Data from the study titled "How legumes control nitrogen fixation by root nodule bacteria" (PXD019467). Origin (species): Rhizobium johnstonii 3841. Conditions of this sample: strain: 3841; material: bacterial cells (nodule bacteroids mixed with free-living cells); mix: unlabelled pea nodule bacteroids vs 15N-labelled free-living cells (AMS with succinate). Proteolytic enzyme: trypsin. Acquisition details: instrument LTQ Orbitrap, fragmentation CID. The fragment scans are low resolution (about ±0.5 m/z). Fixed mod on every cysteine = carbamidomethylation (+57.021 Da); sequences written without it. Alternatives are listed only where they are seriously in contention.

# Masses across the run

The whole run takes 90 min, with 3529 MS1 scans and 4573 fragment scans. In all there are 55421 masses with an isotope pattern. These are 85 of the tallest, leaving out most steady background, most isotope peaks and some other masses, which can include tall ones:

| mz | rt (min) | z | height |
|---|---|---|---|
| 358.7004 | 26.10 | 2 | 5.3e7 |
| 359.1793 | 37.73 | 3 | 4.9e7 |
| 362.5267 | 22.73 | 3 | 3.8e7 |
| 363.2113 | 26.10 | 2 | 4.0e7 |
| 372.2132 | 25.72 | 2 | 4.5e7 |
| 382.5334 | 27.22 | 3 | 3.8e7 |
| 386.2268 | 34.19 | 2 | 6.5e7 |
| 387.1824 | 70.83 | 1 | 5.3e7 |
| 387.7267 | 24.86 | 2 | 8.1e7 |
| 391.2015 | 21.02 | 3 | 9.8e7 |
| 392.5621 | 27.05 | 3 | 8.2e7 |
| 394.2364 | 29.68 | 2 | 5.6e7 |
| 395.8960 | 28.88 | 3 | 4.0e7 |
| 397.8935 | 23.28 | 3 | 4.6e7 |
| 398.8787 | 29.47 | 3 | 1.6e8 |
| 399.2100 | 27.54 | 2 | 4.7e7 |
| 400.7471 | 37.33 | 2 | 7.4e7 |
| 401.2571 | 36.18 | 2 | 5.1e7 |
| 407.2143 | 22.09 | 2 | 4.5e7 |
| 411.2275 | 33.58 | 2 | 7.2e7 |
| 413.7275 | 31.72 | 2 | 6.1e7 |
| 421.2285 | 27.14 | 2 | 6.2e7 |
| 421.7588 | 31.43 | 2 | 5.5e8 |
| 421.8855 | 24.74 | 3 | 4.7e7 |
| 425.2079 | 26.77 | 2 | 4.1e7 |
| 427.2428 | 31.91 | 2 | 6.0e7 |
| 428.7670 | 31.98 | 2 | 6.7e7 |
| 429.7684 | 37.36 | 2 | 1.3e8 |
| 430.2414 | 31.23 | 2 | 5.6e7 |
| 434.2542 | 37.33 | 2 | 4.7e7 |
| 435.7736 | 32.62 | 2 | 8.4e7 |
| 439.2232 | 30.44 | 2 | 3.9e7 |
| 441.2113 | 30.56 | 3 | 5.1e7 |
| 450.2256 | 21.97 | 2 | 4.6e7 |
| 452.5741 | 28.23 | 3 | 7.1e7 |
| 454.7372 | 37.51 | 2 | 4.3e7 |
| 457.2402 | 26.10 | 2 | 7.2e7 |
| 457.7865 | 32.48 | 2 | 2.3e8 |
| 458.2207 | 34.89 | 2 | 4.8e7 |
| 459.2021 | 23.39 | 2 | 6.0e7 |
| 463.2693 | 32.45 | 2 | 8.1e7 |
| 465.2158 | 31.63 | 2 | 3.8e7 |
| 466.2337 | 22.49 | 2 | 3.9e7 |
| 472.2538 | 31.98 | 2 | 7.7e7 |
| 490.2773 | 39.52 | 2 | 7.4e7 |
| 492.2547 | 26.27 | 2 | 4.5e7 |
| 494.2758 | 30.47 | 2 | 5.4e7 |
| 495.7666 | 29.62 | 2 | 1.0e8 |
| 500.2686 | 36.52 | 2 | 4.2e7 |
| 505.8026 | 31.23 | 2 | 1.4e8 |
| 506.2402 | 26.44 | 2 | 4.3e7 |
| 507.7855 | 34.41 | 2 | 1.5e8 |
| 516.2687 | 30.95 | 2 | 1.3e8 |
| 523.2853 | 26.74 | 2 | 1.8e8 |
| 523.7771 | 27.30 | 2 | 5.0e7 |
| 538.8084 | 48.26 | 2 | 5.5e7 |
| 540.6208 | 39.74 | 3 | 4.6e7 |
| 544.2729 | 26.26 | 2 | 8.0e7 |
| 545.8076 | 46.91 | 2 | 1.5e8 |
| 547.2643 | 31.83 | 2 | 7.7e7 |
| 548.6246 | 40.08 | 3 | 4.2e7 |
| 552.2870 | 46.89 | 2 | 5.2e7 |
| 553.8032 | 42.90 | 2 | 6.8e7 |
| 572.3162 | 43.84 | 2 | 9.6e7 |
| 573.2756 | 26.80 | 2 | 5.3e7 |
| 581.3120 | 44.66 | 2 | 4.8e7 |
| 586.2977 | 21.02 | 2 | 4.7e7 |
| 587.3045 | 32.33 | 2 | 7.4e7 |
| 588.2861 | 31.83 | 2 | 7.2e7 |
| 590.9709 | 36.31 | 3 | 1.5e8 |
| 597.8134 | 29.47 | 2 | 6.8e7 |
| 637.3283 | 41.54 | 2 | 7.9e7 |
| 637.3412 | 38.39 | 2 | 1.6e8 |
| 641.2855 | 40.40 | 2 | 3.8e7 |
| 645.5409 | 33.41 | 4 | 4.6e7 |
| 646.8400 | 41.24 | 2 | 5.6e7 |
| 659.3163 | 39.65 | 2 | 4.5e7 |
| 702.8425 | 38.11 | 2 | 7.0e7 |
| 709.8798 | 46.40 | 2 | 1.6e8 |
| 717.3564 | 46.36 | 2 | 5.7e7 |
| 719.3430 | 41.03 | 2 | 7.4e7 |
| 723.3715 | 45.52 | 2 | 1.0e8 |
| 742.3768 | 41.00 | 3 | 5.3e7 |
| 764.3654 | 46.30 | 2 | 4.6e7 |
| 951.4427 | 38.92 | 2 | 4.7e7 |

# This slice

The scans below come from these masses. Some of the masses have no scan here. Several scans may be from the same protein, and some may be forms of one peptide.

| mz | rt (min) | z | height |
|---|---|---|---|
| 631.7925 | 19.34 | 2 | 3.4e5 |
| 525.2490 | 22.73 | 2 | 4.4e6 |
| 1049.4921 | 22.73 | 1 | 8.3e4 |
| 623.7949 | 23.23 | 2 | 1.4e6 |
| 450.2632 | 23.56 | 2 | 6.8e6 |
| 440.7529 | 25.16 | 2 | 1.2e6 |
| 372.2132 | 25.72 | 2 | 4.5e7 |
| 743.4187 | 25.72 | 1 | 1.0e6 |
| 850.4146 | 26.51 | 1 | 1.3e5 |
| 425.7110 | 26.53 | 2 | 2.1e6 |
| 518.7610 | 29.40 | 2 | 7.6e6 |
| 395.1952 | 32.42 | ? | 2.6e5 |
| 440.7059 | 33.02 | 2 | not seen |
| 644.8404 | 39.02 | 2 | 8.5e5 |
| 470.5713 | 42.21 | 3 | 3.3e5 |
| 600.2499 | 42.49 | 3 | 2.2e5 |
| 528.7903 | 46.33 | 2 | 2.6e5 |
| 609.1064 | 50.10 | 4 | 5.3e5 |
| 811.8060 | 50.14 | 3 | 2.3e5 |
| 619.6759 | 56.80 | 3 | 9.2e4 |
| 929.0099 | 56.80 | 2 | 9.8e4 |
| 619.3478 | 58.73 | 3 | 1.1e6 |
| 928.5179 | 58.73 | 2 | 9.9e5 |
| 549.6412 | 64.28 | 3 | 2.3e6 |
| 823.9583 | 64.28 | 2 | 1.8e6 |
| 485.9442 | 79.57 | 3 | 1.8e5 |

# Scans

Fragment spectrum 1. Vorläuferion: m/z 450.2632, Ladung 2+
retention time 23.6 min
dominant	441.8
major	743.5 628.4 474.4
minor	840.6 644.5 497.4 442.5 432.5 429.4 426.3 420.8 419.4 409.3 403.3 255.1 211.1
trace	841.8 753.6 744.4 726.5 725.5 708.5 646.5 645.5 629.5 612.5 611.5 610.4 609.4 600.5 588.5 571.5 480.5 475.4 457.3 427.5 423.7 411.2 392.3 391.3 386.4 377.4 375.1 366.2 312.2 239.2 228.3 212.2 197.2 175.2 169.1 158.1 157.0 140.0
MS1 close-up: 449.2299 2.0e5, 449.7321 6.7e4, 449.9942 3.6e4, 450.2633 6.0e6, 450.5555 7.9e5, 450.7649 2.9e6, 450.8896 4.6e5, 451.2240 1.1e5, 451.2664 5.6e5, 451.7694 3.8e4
Fragment annotation:
- y1 +R, 175.2
- y4 +PGP, 426.3
- y5 +A, 497.4
- y6 +F, 644.5
- y7 +V, 743.5
- b3 +RVF, 403.3
- b4 +A, 474.4
- b5 +P, 571.5
- b6 +G, 628.4
- b7 +P, 725.5
- y4-NH3, 409.3
- b2-NH3, 239.2
- b4-NH3, 457.3
- b6-NH3, 611.5
- a6, 600.5
- y4 isotope, 427.5
- b4 isotope, 475.4
- b6-NH3 isotope, 612.5
- b6 isotope, 629.5
- y6 isotope, 645.5
- y7 isotope, 744.4
Putative peptide: RVFAPGPR
P(correct): 99%
Next best: none in contention
Protein: FixA electron transfer protein (fixA, Q1M7V4)

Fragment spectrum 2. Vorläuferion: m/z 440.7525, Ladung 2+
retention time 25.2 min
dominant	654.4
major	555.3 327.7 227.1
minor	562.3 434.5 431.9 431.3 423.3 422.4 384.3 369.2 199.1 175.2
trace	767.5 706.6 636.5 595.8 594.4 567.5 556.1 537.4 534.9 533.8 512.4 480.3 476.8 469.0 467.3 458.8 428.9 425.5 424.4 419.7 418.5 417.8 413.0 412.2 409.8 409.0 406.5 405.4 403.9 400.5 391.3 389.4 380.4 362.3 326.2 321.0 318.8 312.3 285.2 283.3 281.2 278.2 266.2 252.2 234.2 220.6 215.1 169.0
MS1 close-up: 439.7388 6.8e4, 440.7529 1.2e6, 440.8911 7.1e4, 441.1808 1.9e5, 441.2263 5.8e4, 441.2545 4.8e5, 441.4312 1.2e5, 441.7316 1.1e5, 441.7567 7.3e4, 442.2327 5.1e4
Fragment annotation:
- y1 +R, 175.2
- y3 +GH, 369.2
- y4^2 +A, 220.6
- y5 +D, 555.3
- y6 +V, 654.4
- y6^2, 327.7
- y7 +L, 767.5
- y7^2, 384.3
- b2 +LL, 227.1
- b3 +V, 326.2
- b5 +DA, 512.4
- b7 +GH, 706.6
- y5-H2O, 537.4
- a2, 199.1
- precursor-H2O^2, 431.9
Putative peptide: LLVDAGHR
P(correct): 99%
Next best: none in contention
Protein: Methionyl-tRNA formyltransferase (fmt, Q1MM78)

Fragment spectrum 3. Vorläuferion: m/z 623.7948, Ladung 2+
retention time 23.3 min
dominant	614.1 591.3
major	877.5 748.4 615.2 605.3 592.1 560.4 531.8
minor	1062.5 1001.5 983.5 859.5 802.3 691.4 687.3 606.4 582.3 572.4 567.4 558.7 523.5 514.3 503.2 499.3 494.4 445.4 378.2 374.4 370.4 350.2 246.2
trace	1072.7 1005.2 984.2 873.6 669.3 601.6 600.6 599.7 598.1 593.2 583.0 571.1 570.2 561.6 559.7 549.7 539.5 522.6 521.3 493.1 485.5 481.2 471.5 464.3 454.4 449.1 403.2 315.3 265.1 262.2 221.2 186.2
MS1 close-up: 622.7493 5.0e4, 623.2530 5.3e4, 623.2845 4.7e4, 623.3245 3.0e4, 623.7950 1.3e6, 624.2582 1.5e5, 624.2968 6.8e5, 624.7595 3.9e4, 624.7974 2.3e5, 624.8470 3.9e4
Fragment annotation:
- y2 +AR, 246.2
- y3 +Q, 374.4
- y4 +A, 445.4
- y5 +D, 560.4
- y6 +M, 691.4
- y7 +G, 748.4
- y8 +E, 877.5
- y10 +GQ, 1062.5
- y10^2, 531.8
- y11^2 +A, 567.4
- b4, 370.4
- b5 +E, 499.3
- b7 +GM, 687.3
- b8 +D, 802.3
- b9 +A, 873.6
- b10 +Q, 1001.5
- b11 +A, 1072.7
- y8-H2O, 859.5
- b5-H2O, 481.2
- b6-NH3, 539.5
- b7-H2O, 669.3
- b10-H2O, 983.5
- a5, 471.5
- y5 isotope, 561.6
Putative peptide: LAGQEGMDAQAR
P(correct): 99%
Next best: none in contention
Protein: Ribokinase (rbsK2, Q1MM84)

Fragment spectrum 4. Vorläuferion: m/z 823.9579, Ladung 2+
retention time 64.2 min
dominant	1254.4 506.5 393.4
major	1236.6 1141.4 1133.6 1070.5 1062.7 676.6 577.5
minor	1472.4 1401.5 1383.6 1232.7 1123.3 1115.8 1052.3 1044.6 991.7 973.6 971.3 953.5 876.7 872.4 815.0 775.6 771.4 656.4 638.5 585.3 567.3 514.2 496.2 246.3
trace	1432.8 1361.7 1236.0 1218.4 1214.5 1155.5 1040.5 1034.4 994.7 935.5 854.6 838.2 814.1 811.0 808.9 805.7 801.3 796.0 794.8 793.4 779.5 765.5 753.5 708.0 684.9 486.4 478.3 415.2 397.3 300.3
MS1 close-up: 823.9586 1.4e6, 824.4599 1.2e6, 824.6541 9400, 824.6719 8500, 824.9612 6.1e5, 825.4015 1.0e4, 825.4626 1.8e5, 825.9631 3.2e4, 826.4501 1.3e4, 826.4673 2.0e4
Fragment annotation:
- y2 +AR, 246.3
- y3 +F, 393.4
- y4 +I, 506.5
- y5 +A, 577.5
- y6 +V, 676.6
- y7 +V, 775.6
- y8 +T, 876.7
- y9 +D, 991.7
- y10 +A, 1062.7
- y11 +A, 1133.6
- y12 +V, 1232.7
- y13 +E, 1361.7
- b4, 415.2
- b5 +V, 514.2
- b6 +A, 585.3
- b7 +A, 656.4
- b8 +D, 771.4
- b9 +T, 872.4
- b10 +V, 971.3
- b11 +V, 1070.5
- b12 +A, 1141.4
- y9-H2O, 973.6
- y10-H2O, 1044.6
- y11-H2O, 1115.8
- y12-H2O, 1214.5
- y14-H2O^2, 708.0
- b7-H2O, 638.5
- b10-H2O, 953.5
- b13-H2O, 1236.6
- b14-H2O, 1383.6
- a5, 486.4
- b6-H2O or y11^2, 567.3
- precursor-H2O^2, 815.0
Putative peptide: TLAEVAADTVVAIFAR
P(correct): 99%
Next best: none in contention
Protein: FixA electron transfer protein (fixA, Q1M7V4)

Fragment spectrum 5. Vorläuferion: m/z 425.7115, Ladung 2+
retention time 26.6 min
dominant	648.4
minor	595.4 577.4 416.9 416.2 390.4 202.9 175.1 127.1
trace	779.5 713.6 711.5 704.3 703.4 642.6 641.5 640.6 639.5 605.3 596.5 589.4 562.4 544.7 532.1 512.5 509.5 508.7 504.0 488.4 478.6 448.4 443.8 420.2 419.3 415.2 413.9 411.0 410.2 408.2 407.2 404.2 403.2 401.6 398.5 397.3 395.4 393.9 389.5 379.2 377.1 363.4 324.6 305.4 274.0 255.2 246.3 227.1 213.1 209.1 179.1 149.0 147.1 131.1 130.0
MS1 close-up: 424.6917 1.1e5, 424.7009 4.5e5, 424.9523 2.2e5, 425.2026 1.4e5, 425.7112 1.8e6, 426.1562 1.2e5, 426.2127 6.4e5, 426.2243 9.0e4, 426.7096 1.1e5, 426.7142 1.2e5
Fragment annotation:
- y1 +K, 147.1
- y3 +MV, 377.1
- y4 +A, 448.4
- y5 +E, 577.4
- y6 +A, 648.4
- y7^2 +M, 390.4
- b2 +AM, 202.9
- b3 +A, 274.0
- b4 +E, 403.2
- b6 +AM, 605.3
- b7 +V, 704.3
- a2, 175.1
- precursor-H2O^2, 416.9
Putative peptide: AMAEAMVK
P(correct): 99%
Next best: none in contention
Protein: Methionyl-tRNA formyltransferase (fmt, Q1MM78)

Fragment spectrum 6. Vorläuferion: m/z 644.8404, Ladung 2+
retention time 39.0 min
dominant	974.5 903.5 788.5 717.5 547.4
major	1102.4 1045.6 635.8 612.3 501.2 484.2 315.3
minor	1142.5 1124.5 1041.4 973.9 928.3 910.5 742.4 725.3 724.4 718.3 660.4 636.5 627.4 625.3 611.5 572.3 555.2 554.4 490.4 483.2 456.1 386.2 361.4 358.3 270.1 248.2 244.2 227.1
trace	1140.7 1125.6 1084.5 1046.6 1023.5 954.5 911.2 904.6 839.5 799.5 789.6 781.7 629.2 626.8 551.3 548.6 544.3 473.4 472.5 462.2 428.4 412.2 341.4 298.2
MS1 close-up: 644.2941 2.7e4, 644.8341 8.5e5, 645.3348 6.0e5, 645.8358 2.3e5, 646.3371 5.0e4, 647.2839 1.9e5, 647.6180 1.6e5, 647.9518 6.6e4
Fragment annotation:
- y2 +TK, 248.2
- y3 +L, 361.4
- y4 +E, 490.4
- y5 +G, 547.4
- y6 +I, 660.4
- y7 +G, 717.5
- y8 +A, 788.5
- y9 +D, 903.5
- y10 +A, 974.5
- y11 +A, 1045.6
- b2 +WG, 244.2
- b3 +A, 315.3
- b4 +A, 386.2
- b5 +D, 501.2
- b6 +A, 572.3
- b7 +G, 629.2
- b8 +I, 742.4
- b9 +G, 799.5
- b10 +E, 928.3
- b12 +LT, 1142.5
- b2-NH3, 227.1
- b5-H2O, 483.2
- b6-H2O, 554.4
- b8-H2O, 724.4
- b10-H2O, 910.5
- b11-H2O, 1023.5
- b12-H2O, 1124.5
- a4, 358.3
- a6, 544.3
- precursor-H2O^2, 635.8
- y5 isotope, 548.6
- y7 isotope, 718.3
- y8 isotope, 789.6
- y9 isotope, 904.6
- y11 isotope, 1046.6
- b12-H2O isotope, 1125.6
Putative peptide: WGAADAGIGELTK
P(correct): 90%
Next best: none in contention
Protein: FixA electron transfer protein (fixA, Q1M7V4)

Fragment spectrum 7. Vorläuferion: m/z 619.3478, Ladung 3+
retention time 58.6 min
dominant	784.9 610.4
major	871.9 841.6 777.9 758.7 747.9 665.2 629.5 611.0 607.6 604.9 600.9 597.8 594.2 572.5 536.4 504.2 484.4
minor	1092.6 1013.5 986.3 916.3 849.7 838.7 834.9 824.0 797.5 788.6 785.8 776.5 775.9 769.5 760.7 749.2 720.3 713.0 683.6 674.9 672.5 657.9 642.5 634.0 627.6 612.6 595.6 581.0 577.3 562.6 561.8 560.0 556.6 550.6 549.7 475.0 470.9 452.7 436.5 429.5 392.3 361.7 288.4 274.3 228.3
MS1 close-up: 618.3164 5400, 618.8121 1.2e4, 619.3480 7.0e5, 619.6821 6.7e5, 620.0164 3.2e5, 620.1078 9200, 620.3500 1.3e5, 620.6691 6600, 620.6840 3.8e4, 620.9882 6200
Fragment annotation:
- y2 +IR, 288.4
- y5 +VNA, 572.5
- y6 +G, 629.5
- y7 +E, 758.7
- y8^2 +L, 436.5
- y10^2 +TV, 536.4
- y14^2, 777.9
- y15^2 +L, 834.9
- b6, 672.5
- b15^2, 784.9
- b16^2 +I, 841.6
- y6-NH3, 612.6
- b9-H2O^2, 484.4
- a3, 274.3
Putative peptide: STLPCLITVLEGVNAIR
P(correct): 99%
Next best: none in contention
Protein: FixA electron transfer protein (fixA, Q1M7V4)

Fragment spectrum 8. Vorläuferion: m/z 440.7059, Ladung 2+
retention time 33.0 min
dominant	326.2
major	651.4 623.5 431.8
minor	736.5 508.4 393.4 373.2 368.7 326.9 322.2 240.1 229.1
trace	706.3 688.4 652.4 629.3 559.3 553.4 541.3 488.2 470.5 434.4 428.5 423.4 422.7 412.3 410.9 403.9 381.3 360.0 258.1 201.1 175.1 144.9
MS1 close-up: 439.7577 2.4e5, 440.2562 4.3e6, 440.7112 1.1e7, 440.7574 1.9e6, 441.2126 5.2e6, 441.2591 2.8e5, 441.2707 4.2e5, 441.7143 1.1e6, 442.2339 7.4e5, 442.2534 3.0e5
Fragment annotation:
- y1 +R, 175.1
- y2 +F, 322.2
- y3 +A, 393.4
- y4 +D, 508.4
- y5 +D, 623.5
- y6 +L, 736.5
- y6^2, 368.7
- b3 +GSL, 258.1
- b4 +D, 373.2
- b5 +D, 488.2
- b6 +A, 559.3
- b7 +F, 706.3
- b3-H2O, 240.1
- b6-H2O, 541.3
- precursor-H2O^2, 431.8
Putative peptide: GSLDDAFR
P(correct): 90%
Next best: none in contention
Protein: FixA electron transfer protein (fixA, Q1M7V4)

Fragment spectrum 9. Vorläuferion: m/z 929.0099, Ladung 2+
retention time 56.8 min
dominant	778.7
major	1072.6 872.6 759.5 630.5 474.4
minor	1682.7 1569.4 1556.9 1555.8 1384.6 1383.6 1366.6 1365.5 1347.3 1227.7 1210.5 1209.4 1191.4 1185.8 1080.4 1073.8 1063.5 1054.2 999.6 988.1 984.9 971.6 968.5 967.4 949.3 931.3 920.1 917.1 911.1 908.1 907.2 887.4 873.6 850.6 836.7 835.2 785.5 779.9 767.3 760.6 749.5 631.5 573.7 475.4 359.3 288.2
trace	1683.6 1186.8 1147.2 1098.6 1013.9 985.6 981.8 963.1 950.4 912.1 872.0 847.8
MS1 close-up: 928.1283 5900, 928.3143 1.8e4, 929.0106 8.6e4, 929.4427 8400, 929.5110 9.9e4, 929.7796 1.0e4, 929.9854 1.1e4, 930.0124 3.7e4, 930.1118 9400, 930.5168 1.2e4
Fragment annotation:
- y2 +IR, 288.2
- y3 +A, 359.3
- y4 +N[Deamidated], 474.4
- y6 +GV, 630.5
- y7 +E, 759.5
- y8 +L, 872.6
- y9 +V, 971.6
- y10 +T, 1072.6
- y11 +I, 1185.8
- y14 +PCL, 1555.8
- y14^2, 778.7
- y15^2 +L, 835.2
- b7, 785.5
- b9 +TV, 985.6
- b10 +L, 1098.6
- b11 +E, 1227.7
- b13 +GV, 1383.6
- b7-H2O, 767.3
- b9-H2O, 967.4
- precursor-H2O^2, 920.1
- y4 isotope, 475.4
- y6 isotope, 631.5
- y7 isotope, 760.6
- y8 isotope, 873.6
- b9-H2O isotope, 968.5
- y10 isotope, 1073.8
- y11 isotope, 1186.8
- b13 isotope, 1384.6
- y14 isotope, 1556.9
Putative peptide: STLPCLITVLEGVN[Deamidated]AIR
P(correct): 98%
Next best: none in contention
Protein: FixA electron transfer protein (fixA, Q1M7V4)

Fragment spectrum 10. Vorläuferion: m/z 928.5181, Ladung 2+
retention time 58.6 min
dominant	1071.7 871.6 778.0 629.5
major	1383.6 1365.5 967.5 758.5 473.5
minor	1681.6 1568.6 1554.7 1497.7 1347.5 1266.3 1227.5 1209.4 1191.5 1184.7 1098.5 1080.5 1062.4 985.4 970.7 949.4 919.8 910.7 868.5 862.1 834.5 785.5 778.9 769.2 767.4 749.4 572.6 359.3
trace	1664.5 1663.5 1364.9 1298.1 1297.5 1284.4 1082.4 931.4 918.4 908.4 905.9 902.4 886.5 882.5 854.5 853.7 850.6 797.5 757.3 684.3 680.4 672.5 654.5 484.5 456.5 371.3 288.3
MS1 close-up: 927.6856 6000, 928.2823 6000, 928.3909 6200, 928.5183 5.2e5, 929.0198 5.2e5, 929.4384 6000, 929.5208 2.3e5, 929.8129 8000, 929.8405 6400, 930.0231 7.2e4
Same neutral mass as scan 7, at another charge and at about the same time. The peaks in common include scan 7's b6, y2, y5, y6, y7, y14^2 and y15^2.
Fragment annotation:
- y2 +IR, 288.3
- y3 +A, 359.3
- y4 +N, 473.5
- y5 +V, 572.6
- y6 +G, 629.5
- y7 +E, 758.5
- y8 +L, 871.6
- y9 +V, 970.7
- y10 +T, 1071.7
- y11 +I, 1184.7
- y14 +PCL, 1554.7
- y14^2, 778.0
- y15^2 +L, 834.5
- b6, 672.5
- b7 +I, 785.5
- b8 +T, 886.5
- b9 +V, 985.4
- b10 +L, 1098.5
- b11 +E, 1227.5
- b13 +GV, 1383.6
- b14 +N, 1497.7
- y8-H2O, 853.7
- y8-NH3, 854.5
- y14-H2O^2, 769.2
- b6-H2O, 654.5
- b7-H2O, 767.4
- b8-H2O, 868.5
- b9-H2O, 967.5
- b10-H2O, 1080.5
- a4, 371.3
- a7, 757.3
- precursor-H2O^2, 919.8
Putative peptide: STLPCLITVLEGVNAIR
P(correct): 99%
Next best: none in contention
Protein: FixA electron transfer protein (fixA, Q1M7V4)

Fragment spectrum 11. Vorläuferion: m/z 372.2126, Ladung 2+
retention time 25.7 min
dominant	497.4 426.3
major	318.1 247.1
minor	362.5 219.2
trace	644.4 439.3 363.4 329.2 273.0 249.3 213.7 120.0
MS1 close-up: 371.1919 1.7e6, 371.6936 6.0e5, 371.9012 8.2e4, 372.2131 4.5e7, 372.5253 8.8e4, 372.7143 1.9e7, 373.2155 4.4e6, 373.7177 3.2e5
Relative to scan 1, the neutral mass is about 156.10 Da lighter. Shared peaks include scan 1's y4, y5 and y6. Moved by the same mass: that scan's b3 to 247.1 (b2 here), b4 to 318.1 (b3 here).
Fragment annotation:
- y3 +GPR, 329.2
- y4 +P, 426.3
- y5 +A, 497.4
- y5^2, 249.3
- y6 +F, 644.4
- b2 +VF, 247.1
- b3 +A, 318.1
- a2, 219.2
- imm. F, 120.0
Putative peptide: VFAPGPR
P(correct): 99%
Next best: none in contention
Protein: FixA electron transfer protein (fixA, Q1M7V4)

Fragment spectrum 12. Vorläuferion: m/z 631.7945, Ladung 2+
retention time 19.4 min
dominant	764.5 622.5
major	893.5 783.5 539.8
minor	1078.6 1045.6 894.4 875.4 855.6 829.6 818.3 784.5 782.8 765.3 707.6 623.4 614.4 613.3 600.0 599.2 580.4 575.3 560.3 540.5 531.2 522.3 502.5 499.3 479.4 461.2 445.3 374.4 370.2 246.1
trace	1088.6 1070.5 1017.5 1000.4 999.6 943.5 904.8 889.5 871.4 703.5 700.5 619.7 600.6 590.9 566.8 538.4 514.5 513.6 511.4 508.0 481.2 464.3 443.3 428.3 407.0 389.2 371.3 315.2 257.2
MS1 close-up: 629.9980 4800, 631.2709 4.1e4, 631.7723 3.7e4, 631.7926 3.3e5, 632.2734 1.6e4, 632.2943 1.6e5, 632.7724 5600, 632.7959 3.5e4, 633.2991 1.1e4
Compared with scan 3, this peptide measures about 16.00 Da heavier. Recurring here: that scan's b4, b5, y2, y3, y4 and y5. Shifted by that mass: that scan's b7 to 703.5, b9 to 889.5, b10 to 1017.5, b11 to 1088.6, y6 to 707.6.
Fragment annotation:
- y2 +AR, 246.1
- y3 +Q, 374.4
- y4 +A, 445.3
- y5 +D, 560.3
- y6 +M[Oxidation], 707.6
- y7 +G, 764.5
- y8 +E, 893.5
- y9^2 +Q, 511.4
- y10 +G, 1078.6
- y10^2, 539.8
- y11^2 +A, 575.3
- b4, 370.2
- b5 +E, 499.3
- b7 +GM[Oxidation], 703.5
- b9 +DA, 889.5
- b10 +Q, 1017.5
- b11 +A, 1088.6
- y4-NH3, 428.3
- y8-H2O, 875.4
- y9-H2O^2, 502.5
- b5-H2O, 481.2
- b6-H2O, 538.4
- b9-H2O, 871.4
- b11-H2O, 1070.5
- precursor-H2O^2, 622.5
- y7 isotope, 765.3
- y8 isotope, 894.4
Putative peptide: LAGQEGM[Oxidation]DAQAR
P(correct): 99%
Next best: none in contention
Protein: Ribokinase (rbsK2, Q1MM84)

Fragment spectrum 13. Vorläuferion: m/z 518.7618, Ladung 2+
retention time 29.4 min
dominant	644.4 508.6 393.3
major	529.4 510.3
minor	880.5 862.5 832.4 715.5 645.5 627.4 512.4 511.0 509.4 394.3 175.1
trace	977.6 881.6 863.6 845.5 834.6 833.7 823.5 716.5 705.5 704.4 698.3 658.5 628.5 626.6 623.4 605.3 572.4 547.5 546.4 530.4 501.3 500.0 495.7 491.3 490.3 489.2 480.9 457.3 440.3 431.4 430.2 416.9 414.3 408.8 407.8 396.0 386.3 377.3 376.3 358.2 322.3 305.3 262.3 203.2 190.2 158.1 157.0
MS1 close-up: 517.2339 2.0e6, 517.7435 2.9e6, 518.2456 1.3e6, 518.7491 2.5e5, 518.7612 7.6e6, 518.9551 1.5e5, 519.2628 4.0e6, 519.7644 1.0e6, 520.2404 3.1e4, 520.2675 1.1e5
Relative to scan 8, this peptide measures about 156.11 Da heavier. Recurring here: scan 8's y1, y3 and y4. Shifted by that mass: that scan's b3 to 414.3 (b4 here), b4 to 529.4 (b5 here), b5 to 644.4 (b6 here), b6 to 715.5 (b7 here), b7 to 862.5 (b8 here).
Fragment annotation:
- y1 +R, 175.1
- y3 +AF, 393.3
- y4 +D, 508.6
- y7 +SLD, 823.5
- y8 +G, 880.5
- b4, 414.3
- b5 +D, 529.4
- b6 +D, 644.4
- b7 +A, 715.5
- b8 +F, 862.5
- y1-NH3, 158.1
- y2-NH3, 305.3
- y5-H2O, 605.3
- b5-NH3, 512.4
- b6-NH3, 627.4
- y3 isotope, 394.3
- y4 isotope, 509.4
- b5 isotope, 530.4
- b6-NH3 isotope, 628.5
- b6 isotope, 645.5
- b7 isotope, 716.5
- b8 isotope, 863.6
- y8 isotope, 881.6
Putative peptide: RGSLDDAFR
P(correct): 99%
Next best: none in contention
Protein: FixA electron transfer protein (fixA, Q1M7V4)

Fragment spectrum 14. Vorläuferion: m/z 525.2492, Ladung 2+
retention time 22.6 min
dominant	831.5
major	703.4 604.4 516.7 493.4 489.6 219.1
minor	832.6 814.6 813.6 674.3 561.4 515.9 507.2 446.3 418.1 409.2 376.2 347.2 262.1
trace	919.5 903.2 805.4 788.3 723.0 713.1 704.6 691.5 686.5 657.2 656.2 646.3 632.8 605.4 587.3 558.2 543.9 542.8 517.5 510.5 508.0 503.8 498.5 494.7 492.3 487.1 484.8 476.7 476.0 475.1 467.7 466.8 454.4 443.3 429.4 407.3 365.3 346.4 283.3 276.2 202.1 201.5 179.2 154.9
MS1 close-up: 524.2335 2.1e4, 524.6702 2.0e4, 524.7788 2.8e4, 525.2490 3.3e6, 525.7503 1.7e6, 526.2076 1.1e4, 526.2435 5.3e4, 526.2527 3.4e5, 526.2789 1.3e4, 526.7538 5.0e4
Fragment annotation:
- y2 +DK, 262.1
- y3 +N, 376.2
- y5 +DI, 604.4
- y6 +V, 703.4
- y7 +Q, 831.5
- y8^2 +M[Oxidation], 489.6
- b2 +AM[Oxidation], 219.1
- b3 +Q, 347.2
- b4 +V, 446.3
- b5 +D, 561.4
- b6 +I, 674.3
- b2-NH3, 202.1
- precursor-H2O^2, 516.7
- y5 isotope, 605.4
- y6 isotope, 704.6
- y7 isotope, 832.6
Putative peptide: AM[Oxidation]QVDINDK
P(correct): 99%
Next best: none in contention
Protein: FixA electron transfer protein (fixA, Q1M7V4)

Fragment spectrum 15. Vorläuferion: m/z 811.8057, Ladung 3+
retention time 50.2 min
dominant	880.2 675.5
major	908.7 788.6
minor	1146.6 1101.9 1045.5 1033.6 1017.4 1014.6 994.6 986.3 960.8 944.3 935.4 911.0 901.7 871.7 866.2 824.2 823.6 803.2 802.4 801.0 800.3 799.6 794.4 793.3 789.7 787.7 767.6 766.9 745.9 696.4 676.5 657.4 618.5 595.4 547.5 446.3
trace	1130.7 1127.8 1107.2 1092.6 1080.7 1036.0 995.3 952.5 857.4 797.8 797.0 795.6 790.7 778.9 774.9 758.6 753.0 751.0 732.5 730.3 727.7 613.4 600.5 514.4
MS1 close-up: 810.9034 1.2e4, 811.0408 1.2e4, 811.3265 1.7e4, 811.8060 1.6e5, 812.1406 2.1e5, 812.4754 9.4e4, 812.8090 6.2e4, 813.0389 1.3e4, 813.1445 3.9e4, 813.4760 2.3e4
Fragment annotation:
- y4, 446.3
- y5 +T, 547.5
- y6 +A, 618.5
- y7 +G, 675.5
- y8 +L, 788.6
- y9 +L, 901.7
- y11 +IL, 1127.8
- y18^2, 960.8
- b5, 514.4
- b6 +V, 613.4
- b10, 1080.7
- b14^2, 766.9
- b15^2 +L, 823.6
- b16^2 +L, 880.2
- b17^2 +G, 908.7
- b18^2 +A, 944.3
- b20^2 +TT, 1045.5
- b21^2 +L, 1101.9
- y6-H2O, 600.5
- b6-H2O, 595.4
- y7 isotope, 676.5
- y8 isotope, 789.7
Putative peptide: ALTDLVTTHKPEILLLGATTLGR
P(correct): 99%
Next best: none in contention
Protein: FixB electron transfer protein (fixB, Q1M7V5)

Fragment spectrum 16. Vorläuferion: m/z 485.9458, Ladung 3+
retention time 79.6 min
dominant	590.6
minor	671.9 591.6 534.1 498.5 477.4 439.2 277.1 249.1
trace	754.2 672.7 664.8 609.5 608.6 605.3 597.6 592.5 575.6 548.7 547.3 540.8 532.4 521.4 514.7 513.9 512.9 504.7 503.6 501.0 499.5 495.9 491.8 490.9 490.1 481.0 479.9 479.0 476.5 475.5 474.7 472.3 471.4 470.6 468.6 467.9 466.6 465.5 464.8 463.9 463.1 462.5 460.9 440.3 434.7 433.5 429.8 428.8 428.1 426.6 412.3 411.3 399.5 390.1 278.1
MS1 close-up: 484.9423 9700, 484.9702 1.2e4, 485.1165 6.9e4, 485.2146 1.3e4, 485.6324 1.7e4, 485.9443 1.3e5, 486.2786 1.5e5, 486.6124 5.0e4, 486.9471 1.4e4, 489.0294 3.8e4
Fragment annotation:
- y10^2, 498.5
- y11^2 +A, 534.1
- y12^2 +I, 590.6
- y13^2 +Y, 671.9
- b2 +LY, 277.1
- a2, 249.1
Putative peptide: LYIAAGISGAVQHR
P(correct): 98%
Next best: none in contention
Protein: FixB electron transfer protein (fixB, Q1M7V5)

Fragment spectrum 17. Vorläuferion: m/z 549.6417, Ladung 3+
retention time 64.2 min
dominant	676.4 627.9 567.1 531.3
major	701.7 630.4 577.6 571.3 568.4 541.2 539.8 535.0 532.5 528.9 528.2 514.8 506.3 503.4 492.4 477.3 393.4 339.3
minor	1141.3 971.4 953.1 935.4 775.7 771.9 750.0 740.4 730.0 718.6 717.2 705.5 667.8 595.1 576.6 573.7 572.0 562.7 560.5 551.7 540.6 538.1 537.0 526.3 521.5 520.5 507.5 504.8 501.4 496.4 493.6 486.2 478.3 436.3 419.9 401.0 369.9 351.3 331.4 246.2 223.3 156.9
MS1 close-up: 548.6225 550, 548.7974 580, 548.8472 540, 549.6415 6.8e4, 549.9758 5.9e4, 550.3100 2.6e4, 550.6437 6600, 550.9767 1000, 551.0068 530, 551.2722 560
The same neutral mass as scan 4, at another charge and at about the same time. The peaks in common include scan 4's y2, y3, y4, y5, y6 and y7.
Fragment annotation:
- y2 +AR, 246.2
- y3 +F, 393.4
- y4 +I, 506.3
- y5 +A, 577.6
- y6 +V, 676.4
- y7 +V, 775.7
- y14^2, 717.2
- b12^2, 571.3
- b13^2 +I, 627.9
- b14^2 +F, 701.7
- y5-NH3, 560.5
- y9^2 or b5-H2O, 496.4
- y4 isotope, 507.5
Putative peptide: TLAEVAADTVVAIFAR
P(correct): 99%
Next best: none in contention
Protein: FixA electron transfer protein (fixA, Q1M7V4)

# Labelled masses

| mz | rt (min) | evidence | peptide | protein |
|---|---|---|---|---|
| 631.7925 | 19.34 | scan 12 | LAGQEGM[Oxidation]DAQAR | rbsK2 |
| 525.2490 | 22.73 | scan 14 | AM[Oxidation]QVDINDK | fixA |
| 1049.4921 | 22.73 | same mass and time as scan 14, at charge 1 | AM[Oxidation]QVDINDK | fixA |
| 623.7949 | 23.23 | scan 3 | LAGQEGMDAQAR | rbsK2 |
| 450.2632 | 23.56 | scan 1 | RVFAPGPR | fixA |
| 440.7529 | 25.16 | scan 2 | LLVDAGHR | fmt |
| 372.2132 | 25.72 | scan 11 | VFAPGPR | fixA |
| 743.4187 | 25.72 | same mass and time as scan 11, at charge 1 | VFAPGPR | fixA |
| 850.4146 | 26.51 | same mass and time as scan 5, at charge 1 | AMAEAMVK | fmt |
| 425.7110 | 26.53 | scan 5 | AMAEAMVK | fmt |
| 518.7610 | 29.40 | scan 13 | RGSLDDAFR | fixA |
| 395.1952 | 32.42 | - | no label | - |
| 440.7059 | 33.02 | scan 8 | GSLDDAFR | fixA |
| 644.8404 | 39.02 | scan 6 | WGAADAGIGELTK | fixA |
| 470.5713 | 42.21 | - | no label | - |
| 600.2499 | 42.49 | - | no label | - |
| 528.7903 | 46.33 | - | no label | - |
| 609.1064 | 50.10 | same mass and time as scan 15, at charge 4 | ALTDLVTTHKPEILLLGATTLGR | fixB |
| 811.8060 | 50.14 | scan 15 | ALTDLVTTHKPEILLLGATTLGR | fixB |
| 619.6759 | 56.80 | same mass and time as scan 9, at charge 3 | STLPCLITVLEGVN[Deamidated]AIR | fixA |
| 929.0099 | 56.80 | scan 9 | STLPCLITVLEGVN[Deamidated]AIR | fixA |
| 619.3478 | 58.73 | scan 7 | STLPCLITVLEGVNAIR | fixA |
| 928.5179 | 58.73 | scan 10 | STLPCLITVLEGVNAIR | fixA |
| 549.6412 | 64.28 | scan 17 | TLAEVAADTVVAIFAR | fixA |
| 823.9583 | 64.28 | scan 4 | TLAEVAADTVVAIFAR | fixA |
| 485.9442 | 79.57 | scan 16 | LYIAAGISGAVQHR | fixB |

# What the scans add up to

- Scans 1, 4, 6, 7, 8, 9, 10, 11, 13, 14 and 17: 8 peptides of FixA electron transfer protein (fixA, Q1M7V4). These scans cover residues 176-201, 210-222, 234-241 and 245-269 of its 283 residues.
- Scans 2 and 5: 2 peptides of Methionyl-tRNA formyltransferase (fmt, Q1MM78). These scans cover residues 28-35 and 186-193 of its 319 residues.
- Scans 15 and 16: 2 peptides of FixB electron transfer protein (fixB, Q1M7V5). These scans cover residues 112-134 and 300-313 of its 378 residues.